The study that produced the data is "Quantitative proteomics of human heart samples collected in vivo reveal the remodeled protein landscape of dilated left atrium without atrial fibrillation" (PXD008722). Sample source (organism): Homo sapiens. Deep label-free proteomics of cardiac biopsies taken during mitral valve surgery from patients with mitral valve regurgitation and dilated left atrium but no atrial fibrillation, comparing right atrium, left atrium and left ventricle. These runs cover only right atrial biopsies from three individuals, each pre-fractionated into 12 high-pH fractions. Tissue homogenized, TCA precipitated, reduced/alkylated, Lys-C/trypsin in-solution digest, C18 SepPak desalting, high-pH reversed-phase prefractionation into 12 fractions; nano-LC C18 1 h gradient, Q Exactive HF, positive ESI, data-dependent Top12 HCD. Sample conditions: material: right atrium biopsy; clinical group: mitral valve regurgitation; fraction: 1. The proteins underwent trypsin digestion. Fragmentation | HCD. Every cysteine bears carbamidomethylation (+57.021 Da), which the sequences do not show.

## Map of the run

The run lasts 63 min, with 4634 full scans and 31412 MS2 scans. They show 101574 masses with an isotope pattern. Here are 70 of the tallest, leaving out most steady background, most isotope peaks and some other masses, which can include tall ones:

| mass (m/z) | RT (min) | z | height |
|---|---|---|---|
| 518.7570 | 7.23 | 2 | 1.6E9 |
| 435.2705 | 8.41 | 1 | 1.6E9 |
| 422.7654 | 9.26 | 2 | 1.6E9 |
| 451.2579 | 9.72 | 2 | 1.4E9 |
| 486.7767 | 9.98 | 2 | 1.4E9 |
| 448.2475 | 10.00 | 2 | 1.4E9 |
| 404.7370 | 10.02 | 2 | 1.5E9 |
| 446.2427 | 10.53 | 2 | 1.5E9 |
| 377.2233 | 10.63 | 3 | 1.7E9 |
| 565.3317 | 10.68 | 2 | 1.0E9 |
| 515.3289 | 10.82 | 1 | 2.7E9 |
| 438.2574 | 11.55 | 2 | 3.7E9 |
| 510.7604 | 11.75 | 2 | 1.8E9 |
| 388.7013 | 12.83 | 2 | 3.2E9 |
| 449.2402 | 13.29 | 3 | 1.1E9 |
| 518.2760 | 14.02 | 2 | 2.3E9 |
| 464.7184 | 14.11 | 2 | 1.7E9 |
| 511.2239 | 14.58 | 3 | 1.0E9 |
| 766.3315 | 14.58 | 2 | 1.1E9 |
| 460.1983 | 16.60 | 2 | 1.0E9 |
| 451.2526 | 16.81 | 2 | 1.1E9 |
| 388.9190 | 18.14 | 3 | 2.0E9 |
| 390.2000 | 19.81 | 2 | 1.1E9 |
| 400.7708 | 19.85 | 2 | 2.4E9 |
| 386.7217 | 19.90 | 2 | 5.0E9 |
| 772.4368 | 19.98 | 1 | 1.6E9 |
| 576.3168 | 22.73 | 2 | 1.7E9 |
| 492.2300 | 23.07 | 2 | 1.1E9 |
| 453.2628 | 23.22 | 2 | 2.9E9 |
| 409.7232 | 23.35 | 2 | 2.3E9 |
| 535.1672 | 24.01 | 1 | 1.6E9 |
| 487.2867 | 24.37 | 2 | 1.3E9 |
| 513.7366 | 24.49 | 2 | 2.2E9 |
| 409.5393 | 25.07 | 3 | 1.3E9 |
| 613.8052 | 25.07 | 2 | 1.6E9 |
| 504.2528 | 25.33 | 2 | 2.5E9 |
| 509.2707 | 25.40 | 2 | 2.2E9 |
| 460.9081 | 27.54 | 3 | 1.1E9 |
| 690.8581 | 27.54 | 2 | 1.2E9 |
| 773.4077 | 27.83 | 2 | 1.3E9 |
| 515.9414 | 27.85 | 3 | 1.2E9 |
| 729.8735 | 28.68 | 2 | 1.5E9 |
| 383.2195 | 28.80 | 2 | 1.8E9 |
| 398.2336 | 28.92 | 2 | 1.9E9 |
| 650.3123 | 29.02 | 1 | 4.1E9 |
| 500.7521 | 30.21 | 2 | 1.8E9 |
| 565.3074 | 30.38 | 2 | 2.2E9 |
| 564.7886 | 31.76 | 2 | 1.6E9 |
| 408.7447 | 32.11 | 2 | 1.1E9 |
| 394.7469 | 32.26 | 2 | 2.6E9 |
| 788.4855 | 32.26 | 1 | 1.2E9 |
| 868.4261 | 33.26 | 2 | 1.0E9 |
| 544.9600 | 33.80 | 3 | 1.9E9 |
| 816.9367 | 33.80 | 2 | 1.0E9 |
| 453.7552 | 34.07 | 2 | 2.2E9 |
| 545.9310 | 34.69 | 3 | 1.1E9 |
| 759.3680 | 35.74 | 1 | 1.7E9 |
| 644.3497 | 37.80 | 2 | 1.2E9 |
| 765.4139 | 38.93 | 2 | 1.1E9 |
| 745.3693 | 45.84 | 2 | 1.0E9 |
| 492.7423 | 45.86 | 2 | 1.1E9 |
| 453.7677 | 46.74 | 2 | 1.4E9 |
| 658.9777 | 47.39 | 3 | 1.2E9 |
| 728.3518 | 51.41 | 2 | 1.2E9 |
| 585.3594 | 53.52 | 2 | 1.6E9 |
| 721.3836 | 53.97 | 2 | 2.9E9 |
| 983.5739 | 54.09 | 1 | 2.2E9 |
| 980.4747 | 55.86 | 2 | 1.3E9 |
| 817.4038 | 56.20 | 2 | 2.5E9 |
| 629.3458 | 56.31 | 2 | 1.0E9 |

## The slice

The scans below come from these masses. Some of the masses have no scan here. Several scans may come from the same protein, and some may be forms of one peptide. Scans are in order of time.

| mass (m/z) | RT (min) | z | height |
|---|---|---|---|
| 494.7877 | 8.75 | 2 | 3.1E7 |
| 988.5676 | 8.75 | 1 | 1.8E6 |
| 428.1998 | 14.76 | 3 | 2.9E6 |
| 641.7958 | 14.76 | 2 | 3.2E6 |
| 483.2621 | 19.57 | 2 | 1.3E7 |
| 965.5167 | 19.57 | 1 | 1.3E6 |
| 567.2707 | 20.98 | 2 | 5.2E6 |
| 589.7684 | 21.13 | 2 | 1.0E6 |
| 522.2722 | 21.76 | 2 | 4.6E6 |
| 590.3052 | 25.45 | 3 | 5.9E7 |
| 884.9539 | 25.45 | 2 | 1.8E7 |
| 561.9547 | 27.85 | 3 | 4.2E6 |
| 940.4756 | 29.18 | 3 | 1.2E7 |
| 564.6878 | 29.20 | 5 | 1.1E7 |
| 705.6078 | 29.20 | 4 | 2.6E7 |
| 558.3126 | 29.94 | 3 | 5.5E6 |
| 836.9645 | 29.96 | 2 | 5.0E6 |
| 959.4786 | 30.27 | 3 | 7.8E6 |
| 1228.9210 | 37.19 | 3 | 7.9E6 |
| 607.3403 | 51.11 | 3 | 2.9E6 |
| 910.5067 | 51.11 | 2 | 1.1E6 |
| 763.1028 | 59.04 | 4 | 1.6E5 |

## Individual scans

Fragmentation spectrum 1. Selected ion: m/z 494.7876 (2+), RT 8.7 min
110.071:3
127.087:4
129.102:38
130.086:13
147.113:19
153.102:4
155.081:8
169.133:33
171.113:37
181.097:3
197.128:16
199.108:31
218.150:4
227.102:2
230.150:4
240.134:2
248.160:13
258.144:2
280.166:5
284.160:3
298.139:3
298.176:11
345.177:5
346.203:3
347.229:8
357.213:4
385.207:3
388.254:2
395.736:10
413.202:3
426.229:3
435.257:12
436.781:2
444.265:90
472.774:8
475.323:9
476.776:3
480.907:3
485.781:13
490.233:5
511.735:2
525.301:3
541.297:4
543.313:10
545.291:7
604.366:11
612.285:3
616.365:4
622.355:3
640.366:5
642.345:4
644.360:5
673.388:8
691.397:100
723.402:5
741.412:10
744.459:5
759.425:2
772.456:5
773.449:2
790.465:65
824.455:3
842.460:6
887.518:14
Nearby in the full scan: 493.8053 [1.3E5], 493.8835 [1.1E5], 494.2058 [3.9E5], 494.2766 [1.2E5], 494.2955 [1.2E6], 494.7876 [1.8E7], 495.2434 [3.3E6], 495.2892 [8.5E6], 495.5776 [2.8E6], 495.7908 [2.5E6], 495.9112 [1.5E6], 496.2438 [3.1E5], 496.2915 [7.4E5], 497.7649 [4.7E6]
Fragment matches: {"y1 +K": 147.113, "y2 +T": 248.160, "y3 +V": 347.229, "y4 +K": 475.323, "y5 +E": 604.366, "y6 +S": 691.397, "y6²⁺": 346.203, "y7 +V": 790.465, "y7²⁺": 395.736, "y8 +P": 887.518, "y8²⁺": 444.265, "b2 +TP": 199.108, "b3 +V": 298.176, "b4 +S": 385.207, "b6 +EK": 642.345, "b7 +V": 741.412, "b8 +T": 842.460, "y1-H2O": 129.102, "y1-NH3": 130.086, "y2-H2O": 230.150, "y6-H2O": 673.388, "y7-H2O": 772.456, "y8-H2O²⁺": 435.257, "b2-H2O": 181.097, "b3-H2O": 280.166, "b7-H2O": 723.402, "b8-H2O": 824.455, "a2": 171.113, "a4": 357.213, "p-H2O²⁺": 485.781, "internal PV-CO": 169.133, "internal PV": 197.128, "internal EK-H2O": 240.134, "internal EK": 258.144, "internal PVS": 284.160, "internal SEK": 345.177, "internal PVSE": 413.202, "internal PVSEK": 541.297, "internal PVSEKV": 640.366}
Call: TPVSEKVTK
Estimated probability: 0.99
Also possible: none in contention
Source protein: Albumin (ALB, P02769, Bos taurus), a common contaminant

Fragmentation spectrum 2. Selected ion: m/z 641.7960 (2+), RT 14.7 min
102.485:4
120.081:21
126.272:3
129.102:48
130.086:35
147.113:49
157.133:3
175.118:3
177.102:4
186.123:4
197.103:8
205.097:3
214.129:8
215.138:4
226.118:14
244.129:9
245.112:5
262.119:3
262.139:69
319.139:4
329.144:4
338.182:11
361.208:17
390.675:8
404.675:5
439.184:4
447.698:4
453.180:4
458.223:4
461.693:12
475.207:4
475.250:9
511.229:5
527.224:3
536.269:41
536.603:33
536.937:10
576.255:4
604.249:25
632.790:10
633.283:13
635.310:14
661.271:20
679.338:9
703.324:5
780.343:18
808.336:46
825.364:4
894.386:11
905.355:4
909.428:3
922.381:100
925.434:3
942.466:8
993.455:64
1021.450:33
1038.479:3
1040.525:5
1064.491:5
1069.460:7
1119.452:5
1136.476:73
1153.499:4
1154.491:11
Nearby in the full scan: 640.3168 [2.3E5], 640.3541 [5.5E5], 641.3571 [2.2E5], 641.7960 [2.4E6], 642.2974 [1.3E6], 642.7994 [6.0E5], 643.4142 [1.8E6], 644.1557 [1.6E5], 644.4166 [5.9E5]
Fragment matches: {"y1 +K": 147.113, "y2 +D": 262.139, "y3 +V": 361.208, "y4 +N": 475.250, "y6 +GF": 679.338, "y8 +TE": 909.428, "y9 +C": 1069.460, "b2 +GR": 214.129, "b4 +CT": 475.207, "b5 +E": 604.249, "b6 +G": 661.271, "b7 +F": 808.336, "b7²⁺": 404.675, "b8 +N": 922.381, "b8²⁺": 461.693, "b9 +V": 1021.450, "b9²⁺": 511.229, "b10 +D": 1136.476, "y1-H2O": 129.102, "y1-NH3": 130.086, "y2-H2O": 244.129, "y2-NH3": 245.112, "y4-NH3": 458.223, "b2-NH3": 197.103, "b8-NH3": 905.355, "b8-NH3²⁺": 453.180, "b10-NH3": 1119.452, "a5": 576.255, "a7": 780.343, "a8": 894.386, "a9": 993.455, "p-H2O²⁺": 632.790, "p-NH3²⁺": 633.283, "internal GF-CO": 177.102, "internal GF": 205.097, "internal FN": 262.119, "internal GFN": 319.139, "internal NVD": 329.144, "immonium F": 120.081}
Call: GRCTEGFNVDK
Estimated probability: 0.99
Also possible: none in contention
Source protein: Vitronectin (VTN, P04004)

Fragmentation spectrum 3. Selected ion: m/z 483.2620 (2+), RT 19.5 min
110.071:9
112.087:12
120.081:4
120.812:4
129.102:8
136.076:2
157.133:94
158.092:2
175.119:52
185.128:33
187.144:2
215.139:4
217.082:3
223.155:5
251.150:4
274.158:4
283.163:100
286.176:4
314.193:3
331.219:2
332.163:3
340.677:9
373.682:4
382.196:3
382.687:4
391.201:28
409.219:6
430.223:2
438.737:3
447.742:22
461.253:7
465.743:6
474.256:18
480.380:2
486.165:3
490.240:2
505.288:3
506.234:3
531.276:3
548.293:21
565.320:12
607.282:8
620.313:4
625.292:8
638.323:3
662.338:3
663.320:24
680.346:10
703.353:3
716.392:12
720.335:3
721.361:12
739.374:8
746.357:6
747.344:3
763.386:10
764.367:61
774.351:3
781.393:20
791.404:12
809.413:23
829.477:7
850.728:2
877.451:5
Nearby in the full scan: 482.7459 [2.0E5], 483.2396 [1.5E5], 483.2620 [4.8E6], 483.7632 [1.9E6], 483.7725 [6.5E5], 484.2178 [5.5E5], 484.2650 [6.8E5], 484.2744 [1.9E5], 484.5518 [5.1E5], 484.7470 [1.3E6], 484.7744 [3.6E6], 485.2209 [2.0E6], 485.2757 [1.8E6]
Fragment matches: {"y1 +R": 175.119, "y2 +R": 331.219, "y4 +SF": 565.320, "y4²⁺": 283.163, "y5 +D": 680.346, "y5²⁺": 340.677, "y6 +T": 781.393, "y6²⁺": 391.201, "y7²⁺ +L": 447.742, "b2 +AL": 185.128, "b3 +T": 286.176, "b7": 791.404, "y1-NH3": 158.092, "y2-NH3": 314.193, "y4-NH3": 548.293, "y4-H2O²⁺": 274.158, "y5-H2O": 662.338, "y5-NH3": 663.320, "y5-NH3²⁺": 332.163, "y6-H2O": 763.386, "y6-NH3": 764.367, "y6-H2O²⁺": 382.196, "y6-NH3²⁺": 382.687, "y7-NH3": 877.451, "y7-H2O²⁺": 438.737, "a2": 157.133, "p-H2O²⁺": 474.256, "internal LT-CO": 187.144, "internal LT": 215.139, "internal TD": 217.082, "internal DSFR": 506.234, "immonium R-NH3": 112.087, "immonium F": 120.081}
Call: ALTDSFRR
Estimated probability: 0.99
Also possible: none in contention
Source protein: Sorcin (SRI, P30626)

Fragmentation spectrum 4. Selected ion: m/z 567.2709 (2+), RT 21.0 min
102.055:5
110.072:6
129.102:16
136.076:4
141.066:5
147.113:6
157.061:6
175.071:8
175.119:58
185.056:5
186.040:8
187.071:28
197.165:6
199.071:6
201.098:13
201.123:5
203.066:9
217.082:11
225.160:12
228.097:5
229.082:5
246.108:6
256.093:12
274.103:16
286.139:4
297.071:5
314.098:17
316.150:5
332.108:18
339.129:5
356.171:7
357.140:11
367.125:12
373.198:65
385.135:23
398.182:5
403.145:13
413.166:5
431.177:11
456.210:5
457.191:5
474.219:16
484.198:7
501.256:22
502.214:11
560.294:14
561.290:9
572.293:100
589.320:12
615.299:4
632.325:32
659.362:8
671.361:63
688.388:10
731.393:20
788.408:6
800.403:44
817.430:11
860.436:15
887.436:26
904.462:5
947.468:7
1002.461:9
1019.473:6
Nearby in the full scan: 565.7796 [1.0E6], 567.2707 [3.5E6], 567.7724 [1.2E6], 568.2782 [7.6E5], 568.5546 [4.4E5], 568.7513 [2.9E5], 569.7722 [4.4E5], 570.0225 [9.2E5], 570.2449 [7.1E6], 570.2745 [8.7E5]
Fragment matches: {"y1 +K": 147.113, "y6": 632.325, "y7 +V": 731.393, "y8 +E": 860.436, "y9 +S": 947.468, "b2 +Q(deam)G": 187.071, "b3 +S": 274.103, "b4 +E": 403.145, "b5 +V": 502.214, "y1-H2O": 129.102, "y2-NH3": 201.123, "y6-NH3": 615.299, "b3-H2O": 256.093, "b4-H2O": 385.135, "a1": 102.055, "a3": 246.108, "a5": 474.219, "internal SEV": 316.150}
Call: Q(deam)GSEVTDPTAK
Estimated probability: 0.99
Also possible: none in contention
Source protein: Xin actin-binding repeat-containing protein 1 (XIRP1, Q702N8)

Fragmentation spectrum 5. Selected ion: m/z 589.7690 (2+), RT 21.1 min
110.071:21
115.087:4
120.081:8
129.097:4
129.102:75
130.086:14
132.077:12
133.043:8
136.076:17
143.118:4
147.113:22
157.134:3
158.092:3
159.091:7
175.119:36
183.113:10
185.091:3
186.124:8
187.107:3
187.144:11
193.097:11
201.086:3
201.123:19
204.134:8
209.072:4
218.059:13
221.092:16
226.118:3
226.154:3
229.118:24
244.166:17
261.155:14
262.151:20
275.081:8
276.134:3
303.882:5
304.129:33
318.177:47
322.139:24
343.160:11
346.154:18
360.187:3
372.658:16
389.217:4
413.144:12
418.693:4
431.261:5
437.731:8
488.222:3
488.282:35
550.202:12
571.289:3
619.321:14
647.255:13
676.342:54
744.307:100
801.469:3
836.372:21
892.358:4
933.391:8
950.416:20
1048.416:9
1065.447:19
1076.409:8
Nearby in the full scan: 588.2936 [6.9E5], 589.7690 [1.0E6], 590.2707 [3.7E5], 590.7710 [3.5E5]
Fragment matches: {"y1 +K": 147.113, "y2 +G": 204.134, "y3 +G": 261.155, "y4 +G": 318.177, "y5 +I": 431.261, "y6 +G": 488.282, "y7 +M": 619.321, "y8 +G": 676.342, "y9 +C": 836.372, "y9²⁺": 418.693, "y10 +N": 950.416, "y11 +N(deam)": 1065.447, "b2 +LN(deam)": 229.118, "b3 +N": 343.160, "y1-H2O": 129.102, "y1-NH3": 130.086, "y2-H2O": 186.124, "y2-NH3": 187.107, "y10-NH3": 933.391, "y11-NH3": 1048.416, "a2": 201.123, "immonium C(cam)": 133.043}
Call: LN(deam)NCGMGIGGGK
Estimated probability: 0.99
Also possible: none in contention
Source protein: Ran GTPase-activating protein 1 (RANGAP1, P46060)

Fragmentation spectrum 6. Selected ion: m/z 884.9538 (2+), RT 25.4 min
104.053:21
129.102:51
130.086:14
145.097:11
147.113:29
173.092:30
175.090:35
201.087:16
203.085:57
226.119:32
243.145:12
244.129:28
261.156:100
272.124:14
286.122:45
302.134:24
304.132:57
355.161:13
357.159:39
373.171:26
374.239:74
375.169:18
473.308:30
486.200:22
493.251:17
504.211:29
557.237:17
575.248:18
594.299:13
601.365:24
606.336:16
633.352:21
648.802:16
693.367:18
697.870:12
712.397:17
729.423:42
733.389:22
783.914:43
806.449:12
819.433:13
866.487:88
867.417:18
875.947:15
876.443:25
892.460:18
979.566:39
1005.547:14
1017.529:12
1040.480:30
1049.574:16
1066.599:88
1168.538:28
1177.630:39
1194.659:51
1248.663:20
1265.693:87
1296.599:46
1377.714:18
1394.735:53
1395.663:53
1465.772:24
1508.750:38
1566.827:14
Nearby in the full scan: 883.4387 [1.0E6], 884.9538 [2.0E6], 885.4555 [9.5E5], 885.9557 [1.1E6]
Fragment matches: {"y1 +K": 147.113, "y2 +N": 261.156, "y3 +L": 374.239, "y4 +V": 473.308, "y5 +Q": 601.365, "y6 +Q": 729.423, "y7 +H": 866.487, "y8 +L": 979.566, "y9 +S": 1066.599, "y10 +Q": 1194.659, "y11 +A": 1265.693, "y11²⁺": 633.352, "y12 +E": 1394.735, "y12²⁺": 697.870, "y13 +A": 1465.772, "y13²⁺": 733.389, "y14 +T": 1566.827, "y14²⁺": 783.914, "y15²⁺ +A": 819.433, "b2 +MA": 203.085, "b3 +T": 304.132, "b4 +A": 375.169, "b5 +E": 504.211, "b6 +A": 575.248, "b10": 1040.480, "b11 +Q": 1168.538, "b12 +Q": 1296.599, "b12²⁺": 648.802, "b13 +V": 1395.663, "b14 +L": 1508.750, "y1-H2O": 129.102, "y1-NH3": 130.086, "y2-H2O": 243.145, "y2-NH3": 244.129, "y6-NH3": 712.397, "y9-NH3": 1049.574, "y10-NH3": 1177.630, "y11-NH3": 1248.663, "y12-NH3": 1377.714, "b3-H2O": 286.122, "b4-H2O": 357.159, "b5-H2O": 486.200, "b6-H2O": 557.237, "a2": 175.090, "p-H2O²⁺": 875.947, "p-NH3²⁺": 876.443, "internal AT-CO": 145.097, "internal AT": 173.092, "internal AE": 201.087, "internal AEA": 272.124, "internal TAE": 302.134, "internal ATAE": 373.171, "internal HQQV": 493.251, "immonium M": 104.053}
Call: MATAEAQSLHQQVLNK
Estimated probability: 0.99
Also possible: none in contention
Source protein: Xin actin-binding repeat-containing protein 1 (XIRP1, Q702N8)

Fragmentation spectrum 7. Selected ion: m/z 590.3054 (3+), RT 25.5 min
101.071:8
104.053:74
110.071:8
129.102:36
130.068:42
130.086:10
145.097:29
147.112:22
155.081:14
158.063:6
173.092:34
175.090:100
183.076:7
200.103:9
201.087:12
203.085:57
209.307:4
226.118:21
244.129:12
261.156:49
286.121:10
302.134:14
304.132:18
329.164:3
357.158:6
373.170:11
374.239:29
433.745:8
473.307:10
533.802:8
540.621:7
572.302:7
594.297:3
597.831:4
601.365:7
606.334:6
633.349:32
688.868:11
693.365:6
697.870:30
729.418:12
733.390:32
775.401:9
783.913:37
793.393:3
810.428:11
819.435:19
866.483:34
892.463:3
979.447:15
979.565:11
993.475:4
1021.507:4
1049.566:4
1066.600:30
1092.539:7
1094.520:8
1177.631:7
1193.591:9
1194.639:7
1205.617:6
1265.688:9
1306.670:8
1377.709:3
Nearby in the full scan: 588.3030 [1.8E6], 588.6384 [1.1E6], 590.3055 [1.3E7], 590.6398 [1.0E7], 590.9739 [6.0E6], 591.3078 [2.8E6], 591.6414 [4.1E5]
The same neutral mass as scan 6, in a different charge state and at about the same time. Shared peaks include that scan's y8, y9, y11, y11²⁺, y12²⁺, y13²⁺, y14²⁺ and y15²⁺.
Fragment matches: {"y1 +K": 147.112, "y2 +N": 261.156, "y3 +L": 374.239, "y4 +V": 473.307, "y5 +Q": 601.365, "y6 +Q": 729.418, "y7 +H": 866.483, "y7²⁺": 433.745, "y8 +L": 979.565, "y9 +S": 1066.600, "y9²⁺": 533.802, "y10²⁺ +Q": 597.831, "y11 +A": 1265.688, "y11²⁺": 633.349, "y12²⁺ +E": 697.870, "y13²⁺ +A": 733.390, "y14²⁺ +T": 783.913, "y15²⁺ +A": 819.435, "b2 +MA": 203.085, "b3 +T": 304.132, "y1-H2O": 129.102, "y1-NH3": 130.086, "y2-NH3": 244.129, "y9-NH3": 1049.566, "y10-NH3": 1177.631, "y12-NH3": 1377.709, "y12-H2O²⁺": 688.868, "y14-NH3²⁺": 775.401, "y15-H2O²⁺": 810.428, "b3-H2O": 286.121, "b4-H2O": 357.158, "a2": 175.090, "internal AT-CO": 145.097, "internal AT-H2O": 155.081, "internal AT": 173.092, "internal AE-H2O": 183.076, "internal AQ": 200.103, "internal AE": 201.087, "internal TAE": 302.134, "internal ATAE": 373.170, "immonium Q": 101.071, "immonium M": 104.053, "immonium H": 110.071}
Call: MATAEAQSLHQQVLNK
Estimated probability: 0.99
Also possible: none in contention
Source protein: Xin actin-binding repeat-containing protein 1 (XIRP1, Q702N8)

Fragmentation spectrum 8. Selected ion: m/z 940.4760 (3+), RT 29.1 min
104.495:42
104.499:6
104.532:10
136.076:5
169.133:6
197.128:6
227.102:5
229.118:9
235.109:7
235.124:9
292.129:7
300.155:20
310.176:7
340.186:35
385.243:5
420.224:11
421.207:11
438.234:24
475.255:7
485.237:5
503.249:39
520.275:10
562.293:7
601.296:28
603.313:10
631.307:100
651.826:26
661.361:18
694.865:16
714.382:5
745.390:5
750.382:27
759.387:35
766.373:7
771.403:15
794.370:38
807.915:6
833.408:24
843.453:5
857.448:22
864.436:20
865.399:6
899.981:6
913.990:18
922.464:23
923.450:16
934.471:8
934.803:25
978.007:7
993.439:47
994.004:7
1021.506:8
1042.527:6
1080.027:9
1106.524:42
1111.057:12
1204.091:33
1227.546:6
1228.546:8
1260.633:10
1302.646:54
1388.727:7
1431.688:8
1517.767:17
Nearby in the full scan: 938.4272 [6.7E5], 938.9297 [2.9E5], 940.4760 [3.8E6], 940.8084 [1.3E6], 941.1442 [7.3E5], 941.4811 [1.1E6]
Fragment matches: {"y5": 562.293, "y6 +V": 661.361, "y8 +GD": 833.408, "y9 +C": 993.439, "y10 +L": 1106.524, "y12 +PV": 1302.646, "y12²⁺": 651.826, "y13 +E": 1431.688, "y18²⁺": 978.007, "y19²⁺ +E": 1042.527, "y20²⁺ +H": 1111.057, "y22²⁺ +GE": 1204.091, "y24³⁺ +AI": 864.436, "b2 +LD": 229.118, "b3 +A": 300.155, "b8": 865.399, "b9 +R": 1021.506, "b12 +PAA": 1260.633, "b13 +K": 1388.727, "b13²⁺": 694.865, "b14 +E": 1517.767, "b14²⁺": 759.387, "b15²⁺ +P": 807.915, "b16²⁺ +V": 857.448, "b17²⁺ +L": 913.990, "b18²⁺ +C": 994.004, "b20²⁺ +GD": 1080.027, "b14-H2O²⁺": 750.382, "p-H2O³⁺": 934.471, "p-NH3³⁺": 934.803, "internal PV-CO": 169.133, "internal PV": 197.128, "internal EP": 227.102}
Call: LDAIGEHERPAAKEPVLCGDVQATSR
Estimated probability: 0.99
Also possible: none in contention
Source protein: Xin actin-binding repeat-containing protein 1 (XIRP1, Q702N8)

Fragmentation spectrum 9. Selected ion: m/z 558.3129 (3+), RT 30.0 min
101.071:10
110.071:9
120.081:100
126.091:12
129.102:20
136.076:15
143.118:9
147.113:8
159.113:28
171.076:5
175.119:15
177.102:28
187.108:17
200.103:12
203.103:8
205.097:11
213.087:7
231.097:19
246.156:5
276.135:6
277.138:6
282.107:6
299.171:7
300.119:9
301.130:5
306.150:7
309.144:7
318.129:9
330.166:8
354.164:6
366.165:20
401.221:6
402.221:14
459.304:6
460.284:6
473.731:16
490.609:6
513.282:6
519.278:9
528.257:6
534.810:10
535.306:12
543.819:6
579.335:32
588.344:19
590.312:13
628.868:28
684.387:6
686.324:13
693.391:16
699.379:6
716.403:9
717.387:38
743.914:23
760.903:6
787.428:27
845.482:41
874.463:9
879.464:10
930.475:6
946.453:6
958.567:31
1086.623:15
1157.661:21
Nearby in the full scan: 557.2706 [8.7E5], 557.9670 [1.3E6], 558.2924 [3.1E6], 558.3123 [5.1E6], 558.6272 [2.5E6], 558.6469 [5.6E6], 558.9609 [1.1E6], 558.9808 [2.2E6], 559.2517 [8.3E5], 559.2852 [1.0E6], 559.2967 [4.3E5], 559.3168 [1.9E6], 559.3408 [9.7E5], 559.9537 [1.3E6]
Fragment matches: {"y1 +R": 175.119, "y2 +A": 246.156, "y4 +TL": 460.284, "y5 +Q": 588.344, "y6 +E": 717.387, "y7 +K": 845.482, "y8 +L": 958.567, "y9 +Q": 1086.623, "y9²⁺": 543.819, "y10 +A": 1157.661, "y10²⁺": 579.335, "y11²⁺ +V": 628.868, "y12²⁺ +E": 693.391, "y13²⁺ +T": 743.914, "y14²⁺ +S": 787.428, "b2 +VS": 187.108, "y6-H2O": 699.379, "y9-H2O²⁺": 534.810, "y9-NH3²⁺": 535.306, "y12-H2O²⁺": 684.387, "a2": 159.113, "internal AQ": 200.103, "internal TE-CO": 203.103, "internal TE-H2O": 213.087, "internal TE": 231.097, "internal VAQ": 299.171, "internal STE-H2O": 300.119, "internal STE": 318.129, "internal TEV": 330.166, "immonium Q": 101.071}
Call: VSTEVAQLKEQTLAR
Estimated probability: 0.99
Also possible: none in contention
Source protein: Xin actin-binding repeat-containing protein 1 (XIRP1, Q702N8)

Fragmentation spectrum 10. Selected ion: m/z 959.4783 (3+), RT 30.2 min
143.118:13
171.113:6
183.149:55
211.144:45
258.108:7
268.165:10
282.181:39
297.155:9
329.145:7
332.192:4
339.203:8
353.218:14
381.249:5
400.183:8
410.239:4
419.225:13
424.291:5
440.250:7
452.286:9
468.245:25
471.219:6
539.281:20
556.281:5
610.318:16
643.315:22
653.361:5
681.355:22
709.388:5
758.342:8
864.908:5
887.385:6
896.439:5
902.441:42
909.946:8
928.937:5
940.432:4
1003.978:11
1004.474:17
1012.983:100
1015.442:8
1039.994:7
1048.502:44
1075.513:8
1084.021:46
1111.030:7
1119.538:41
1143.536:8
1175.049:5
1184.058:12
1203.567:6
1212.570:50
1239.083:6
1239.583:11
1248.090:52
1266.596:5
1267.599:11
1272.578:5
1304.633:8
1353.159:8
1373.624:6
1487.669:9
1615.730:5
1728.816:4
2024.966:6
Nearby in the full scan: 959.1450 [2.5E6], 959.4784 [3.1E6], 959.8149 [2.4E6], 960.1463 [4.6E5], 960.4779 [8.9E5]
Fragment matches: {"y3 +GQK": 332.192, "y4 +S": 419.225, "y5 +H": 556.281, "y6 +S": 643.315, "y7 +D": 758.342, "y8 +E": 887.385, "y9 +Q": 1015.442, "y10 +K": 1143.536, "y11 +E": 1272.578, "y12 +T": 1373.624, "y13 +N": 1487.669, "y14 +Q": 1615.730, "y15 +L": 1728.816, "y15²⁺": 864.908, "y16²⁺ +Q": 928.937, "y18 +PA": 2024.966, "y18²⁺": 1012.983, "y19²⁺ +A": 1048.502, "y20²⁺ +A": 1084.021, "y21²⁺ +A": 1119.538, "y22²⁺ +E": 1184.058, "y23²⁺ +G": 1212.570, "y24²⁺ +A": 1248.090, "y25²⁺ +L": 1304.633, "y26²⁺ +P": 1353.159, "y26³⁺": 902.441, "b2 +AV": 171.113, "b3 +P": 268.165, "b4 +L": 381.249, "b5 +A": 452.286, "b8 +GEA": 709.388, "y18-H2O²⁺": 1003.978, "y18-NH3²⁺": 1004.474, "y19-NH3²⁺": 1039.994, "y20-NH3²⁺": 1075.513, "y21-NH3²⁺": 1111.030, "y22-H2O²⁺": 1175.049, "y23-H2O²⁺": 1203.567, "y24-H2O²⁺": 1239.083, "y24-NH3²⁺": 1239.583, "a2": 143.118, "a5": 424.291, "internal PL-CO": 183.149, "internal PL": 211.144, "internal QE": 258.108, "internal PLA": 282.181, "internal PAQ": 297.155, "internal AGEA": 329.145, "internal PLAG": 339.203, "internal PAQL": 410.239, "internal PLAGE": 468.245, "internal PLAGEA": 539.281}
Call: AVPLAGEAAAPAQLQNTEKQEDSHSGQK picked at isotope +1
Estimated probability: 0.99
Also possible: none in contention
Source protein: Xin actin-binding repeat-containing protein 1 (XIRP1, Q702N8)

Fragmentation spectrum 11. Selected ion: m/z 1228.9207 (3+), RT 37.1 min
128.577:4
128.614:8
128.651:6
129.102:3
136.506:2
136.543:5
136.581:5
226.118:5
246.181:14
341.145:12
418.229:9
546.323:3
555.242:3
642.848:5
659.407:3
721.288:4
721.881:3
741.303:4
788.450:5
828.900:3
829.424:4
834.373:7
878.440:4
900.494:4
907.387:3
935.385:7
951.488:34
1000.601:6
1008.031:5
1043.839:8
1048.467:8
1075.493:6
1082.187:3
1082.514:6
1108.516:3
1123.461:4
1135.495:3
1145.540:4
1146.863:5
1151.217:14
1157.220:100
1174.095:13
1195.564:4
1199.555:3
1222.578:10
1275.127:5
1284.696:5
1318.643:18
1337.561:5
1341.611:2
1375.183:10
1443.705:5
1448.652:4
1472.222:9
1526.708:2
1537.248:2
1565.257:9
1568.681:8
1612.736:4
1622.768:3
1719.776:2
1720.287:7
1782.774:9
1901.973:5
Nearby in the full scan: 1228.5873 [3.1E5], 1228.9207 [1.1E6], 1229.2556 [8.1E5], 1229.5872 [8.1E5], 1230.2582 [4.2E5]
Fragment matches: {"y2 +VK": 246.181, "y4 +GD": 418.229, "y5 +K": 546.323, "y6 +L": 659.407, "y7 +E": 788.450, "y11": 1284.696, "y11²⁺": 642.848, "y13²⁺ +SA": 721.881, "y15²⁺ +SQ": 829.424, "y17 +PF": 1901.973, "y17²⁺": 951.488, "y18²⁺ +L": 1008.031, "y22²⁺": 1174.095, "y24²⁺ +SD": 1275.127, "y25²⁺ +S": 1318.643, "y26²⁺ +L": 1375.183, "y27²⁺ +H": 1443.705, "y28²⁺ +G": 1472.222, "y30²⁺ +GE": 1565.257, "y31²⁺ +D": 1622.768, "y33³⁺ +PQ": 1157.220, "y34³⁺ +D": 1195.564, "b5": 555.242, "b7 +GE": 741.303, "b9 +GH": 935.385, "b10 +L": 1048.467, "b11 +S": 1135.495, "b13 +SD": 1337.561, "b18": 1782.774, "b28²⁺": 1448.652, "b33²⁺": 1719.776, "y1-H2O": 129.102, "a9": 907.387, "p-H2O³⁺": 1222.578, "internal PQ": 226.118, "internal DPQ": 341.145, "b33²⁺ M+1": 1720.287}
Call: VDPQDGEGHLSSDSSSALPFSQSAPQRDELKGDVK picked at isotope +1
Estimated probability: 0.99
Also possible: none in contention
Source protein: Xin actin-binding repeat-containing protein 1 (XIRP1, Q702N8)

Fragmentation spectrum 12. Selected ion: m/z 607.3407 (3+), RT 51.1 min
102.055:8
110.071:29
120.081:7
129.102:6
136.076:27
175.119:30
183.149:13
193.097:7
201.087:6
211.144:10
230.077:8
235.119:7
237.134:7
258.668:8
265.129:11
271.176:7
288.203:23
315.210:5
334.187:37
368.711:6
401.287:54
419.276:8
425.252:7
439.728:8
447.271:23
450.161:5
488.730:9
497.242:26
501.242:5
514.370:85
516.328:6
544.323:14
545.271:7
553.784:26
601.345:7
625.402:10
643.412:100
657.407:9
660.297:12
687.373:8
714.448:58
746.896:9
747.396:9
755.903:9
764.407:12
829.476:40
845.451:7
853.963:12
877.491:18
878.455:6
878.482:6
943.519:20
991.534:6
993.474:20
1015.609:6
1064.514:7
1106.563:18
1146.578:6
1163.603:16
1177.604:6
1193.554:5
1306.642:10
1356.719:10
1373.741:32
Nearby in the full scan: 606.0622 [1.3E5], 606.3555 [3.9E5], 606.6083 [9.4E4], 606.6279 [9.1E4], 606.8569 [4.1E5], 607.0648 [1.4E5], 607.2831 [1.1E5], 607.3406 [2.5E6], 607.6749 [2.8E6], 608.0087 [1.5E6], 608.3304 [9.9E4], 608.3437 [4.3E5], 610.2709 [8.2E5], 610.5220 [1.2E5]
Fragment matches: {"y1 +R": 175.119, "y2 +L": 288.203, "y3 +L": 401.287, "y4 +I": 514.370, "y5 +E": 643.412, "y6 +A": 714.448, "y7 +D": 829.476, "y8 +N": 943.519, "y10 +GY": 1163.603, "y12 +PI": 1373.741, "y12²⁺": 687.373, "y13²⁺ +H": 755.903, "y15²⁺ +PV": 853.963, "b2 +IP": 211.144, "b4 +VH": 447.271, "b5 +P": 544.323, "b6 +I": 657.407, "b8 +GY": 877.491, "b9 +N": 991.534, "b10 +D": 1106.563, "b10²⁺": 553.784, "b11 +A": 1177.604, "b12 +E": 1306.642, "y2-NH3": 271.176, "y5-H2O": 625.402, "y10-NH3": 1146.578, "y12-NH3": 1356.719, "y13-H2O²⁺": 746.896, "y13-NH3²⁺": 747.396, "y15-NH3²⁺": 845.451, "b10-NH3²⁺": 545.271, "a2": 183.149, "a4": 419.276, "a5": 516.328, "internal AE": 201.087, "internal ND": 230.077, "internal HP": 235.119, "internal VH": 237.134, "internal PVH": 334.187, "internal GYND": 450.161, "internal PVHPIG": 601.345, "internal PIGYND": 660.297, "immonium E": 102.055, "immonium H": 110.071, "immonium Y": 136.076}
Call: IPVHPIGYNDAEILLR
Estimated probability: 0.99
Also possible: none in contention
Source protein: N-acetylated-alpha-linked acidic dipeptidase 2 (NAALAD2, Q9Y3Q0)

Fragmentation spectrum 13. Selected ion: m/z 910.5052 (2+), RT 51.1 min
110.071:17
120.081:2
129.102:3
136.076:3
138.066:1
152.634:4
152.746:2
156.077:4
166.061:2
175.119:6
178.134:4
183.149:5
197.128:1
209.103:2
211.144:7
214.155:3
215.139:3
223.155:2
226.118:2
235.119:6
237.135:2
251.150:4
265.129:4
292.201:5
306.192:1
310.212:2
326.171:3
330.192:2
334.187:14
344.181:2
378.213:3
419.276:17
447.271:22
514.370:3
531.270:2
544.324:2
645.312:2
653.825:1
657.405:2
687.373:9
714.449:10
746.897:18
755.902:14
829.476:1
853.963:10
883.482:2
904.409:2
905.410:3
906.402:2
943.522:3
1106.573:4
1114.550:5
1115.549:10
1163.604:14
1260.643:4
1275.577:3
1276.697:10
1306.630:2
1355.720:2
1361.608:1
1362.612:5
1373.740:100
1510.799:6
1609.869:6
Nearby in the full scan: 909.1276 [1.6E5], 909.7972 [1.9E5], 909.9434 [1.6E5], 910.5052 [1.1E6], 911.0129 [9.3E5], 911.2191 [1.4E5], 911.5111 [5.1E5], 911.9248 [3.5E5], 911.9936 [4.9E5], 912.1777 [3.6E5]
The same neutral mass as scan 12, in a different charge state and at about the same time. Shared peaks include scan 12's y6, y7, y8, y10, y12, y12²⁺, y13²⁺ and y15²⁺.
Fragment matches: {"y1 +R": 175.119, "y4 +ILL": 514.370, "y6 +AE": 714.449, "y7 +D": 829.476, "y8 +N": 943.522, "y10 +GY": 1163.604, "y11 +I": 1276.697, "y12 +P": 1373.740, "y12²⁺": 687.373, "y13 +H": 1510.799, "y13²⁺": 755.902, "y14 +V": 1609.869, "y15²⁺ +P": 853.963, "b2 +IP": 211.144, "b3 +V": 310.212, "b4 +H": 447.271, "b5 +P": 544.324, "b6 +I": 657.405, "b12": 1306.630, "b12²⁺": 653.825, "y12-H2O": 1355.720, "y13-H2O²⁺": 746.897, "b3-H2O": 292.201, "b12-NH3²⁺": 645.312, "a2": 183.149, "a4": 419.276, "internal PV": 197.128, "internal HP": 235.119, "internal VH": 237.135, "internal PVH": 334.187, "immonium H": 110.071, "immonium Y": 136.076}
Call: IPVHPIGYNDAEILLR
Estimated probability: 0.99
Also possible: none in contention
Source protein: N-acetylated-alpha-linked acidic dipeptidase 2 (NAALAD2, Q9Y3Q0)

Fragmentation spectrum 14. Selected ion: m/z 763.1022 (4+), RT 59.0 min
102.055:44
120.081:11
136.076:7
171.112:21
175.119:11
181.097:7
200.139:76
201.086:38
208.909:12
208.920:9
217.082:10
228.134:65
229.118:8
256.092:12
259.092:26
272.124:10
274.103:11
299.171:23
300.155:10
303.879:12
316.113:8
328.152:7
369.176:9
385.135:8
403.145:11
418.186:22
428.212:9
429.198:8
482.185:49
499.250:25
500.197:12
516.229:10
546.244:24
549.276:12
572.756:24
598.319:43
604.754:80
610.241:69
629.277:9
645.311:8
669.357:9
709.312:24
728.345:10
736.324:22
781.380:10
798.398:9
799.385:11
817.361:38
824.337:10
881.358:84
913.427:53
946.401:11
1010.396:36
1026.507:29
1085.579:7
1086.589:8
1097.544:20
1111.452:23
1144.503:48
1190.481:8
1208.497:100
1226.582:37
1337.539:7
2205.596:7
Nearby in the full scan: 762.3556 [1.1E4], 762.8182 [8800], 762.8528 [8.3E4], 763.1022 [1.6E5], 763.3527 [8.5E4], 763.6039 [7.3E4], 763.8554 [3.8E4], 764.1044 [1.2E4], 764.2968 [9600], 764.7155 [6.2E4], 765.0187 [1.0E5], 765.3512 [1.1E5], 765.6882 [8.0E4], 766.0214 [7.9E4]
Fragment matches: {"y1 +R": 175.119, "y3 +CM(ox)": 482.185, "y4 +Q": 610.241, "y5 +V": 709.312, "y6 +D": 824.337, "y7 +G": 881.358, "y8 +E": 1010.396, "y9 +T": 1111.452, "y10 +P": 1208.497, "y10²⁺": 604.754, "y11 +E": 1337.539, "b2 +NL": 228.134, "b3 +A": 299.171, "b4 +E": 428.212, "b5 +A": 499.250, "b6 +V": 598.319, "b7 +A": 669.357, "b8 +E": 798.398, "b9 +D": 913.427, "b10 +L": 1026.507, "b11 +A": 1097.544, "b12 +E": 1226.582, "y3-CH4SO": 418.186, "y4-CH4SO": 546.244, "y5-CH4SO": 645.311, "y7-CH4SO": 817.361, "y8-CH4SO": 946.401, "y10-CH4SO": 1144.503, "y10-H2O": 1190.481, "y10-CH4SO²⁺": 572.756, "b8-NH3": 781.380, "a2": 200.139, "internal AV": 171.112, "internal AE": 201.086, "internal SE": 217.082, "internal DL": 229.118, "internal GSE-H2O": 256.092, "internal EE": 259.092, "internal AEA": 272.124, "internal GSE": 274.103, "internal EAV": 300.155, "internal AED": 316.113, "internal EPT": 328.152, "internal GSEE": 403.145, "internal AEDL": 429.198, "internal PTEGD": 500.197, "immonium E": 102.055}
Call: NLAEAVAEDLAEVLGSEEPTEGDVQCM(ox)R picked at isotope +1
Estimated probability: 0.99
Also possible: none in contention
Source protein: Xin actin-binding repeat-containing protein 1 (XIRP1, Q702N8)

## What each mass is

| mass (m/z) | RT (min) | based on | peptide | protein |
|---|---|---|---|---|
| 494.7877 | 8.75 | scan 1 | TPVSEKVTK | ALB of Bos taurus, a contaminant |
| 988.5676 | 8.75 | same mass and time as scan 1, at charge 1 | TPVSEKVTK | ALB of Bos taurus, a contaminant |
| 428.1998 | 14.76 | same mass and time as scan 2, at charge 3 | GRCTEGFNVDK | VTN |
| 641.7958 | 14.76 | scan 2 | GRCTEGFNVDK | VTN |
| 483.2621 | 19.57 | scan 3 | ALTDSFRR | SRI |
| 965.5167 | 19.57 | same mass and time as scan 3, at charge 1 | ALTDSFRR | SRI |
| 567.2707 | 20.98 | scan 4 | Q(deam)GSEVTDPTAK | XIRP1 |
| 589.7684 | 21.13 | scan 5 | LN(deam)NCGMGIGGGK | RANGAP1 |
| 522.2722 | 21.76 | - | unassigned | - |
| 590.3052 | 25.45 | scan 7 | MATAEAQSLHQQVLNK | XIRP1 |
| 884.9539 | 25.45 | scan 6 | MATAEAQSLHQQVLNK | XIRP1 |
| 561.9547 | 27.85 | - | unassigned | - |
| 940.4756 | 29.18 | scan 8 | LDAIGEHERPAAKEPVLCGDVQATSR | XIRP1 |
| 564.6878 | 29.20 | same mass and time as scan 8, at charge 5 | LDAIGEHERPAAKEPVLCGDVQATSR | XIRP1 |
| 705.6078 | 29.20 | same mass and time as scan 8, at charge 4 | LDAIGEHERPAAKEPVLCGDVQATSR | XIRP1 |
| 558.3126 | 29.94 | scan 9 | VSTEVAQLKEQTLAR | XIRP1 |
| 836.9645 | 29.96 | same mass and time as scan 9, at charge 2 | VSTEVAQLKEQTLAR | XIRP1 |
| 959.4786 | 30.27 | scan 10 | AVPLAGEAAAPAQLQNTEKQEDSHSGQK picked at isotope +1 | XIRP1 |
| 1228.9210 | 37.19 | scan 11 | VDPQDGEGHLSSDSSSALPFSQSAPQRDELKGDVK picked at isotope +1 | XIRP1 |
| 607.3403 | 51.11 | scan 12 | IPVHPIGYNDAEILLR | NAALAD2 |
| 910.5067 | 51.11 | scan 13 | IPVHPIGYNDAEILLR | NAALAD2 |
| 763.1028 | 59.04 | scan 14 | NLAEAVAEDLAEVLGSEEPTEGDVQCM(ox)R picked at isotope +1 | XIRP1 |

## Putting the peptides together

- Scans 4, 6, 7, 8, 9, 10, 11 and 14: 7 peptides of Xin actin-binding repeat-containing protein 1 (XIRP1, Q702N8). These scans cover residues 68-95, 103-128, 405-439, 610-620, 1001-1028, 1060-1075 and 1532-1546 of its 1843 residues.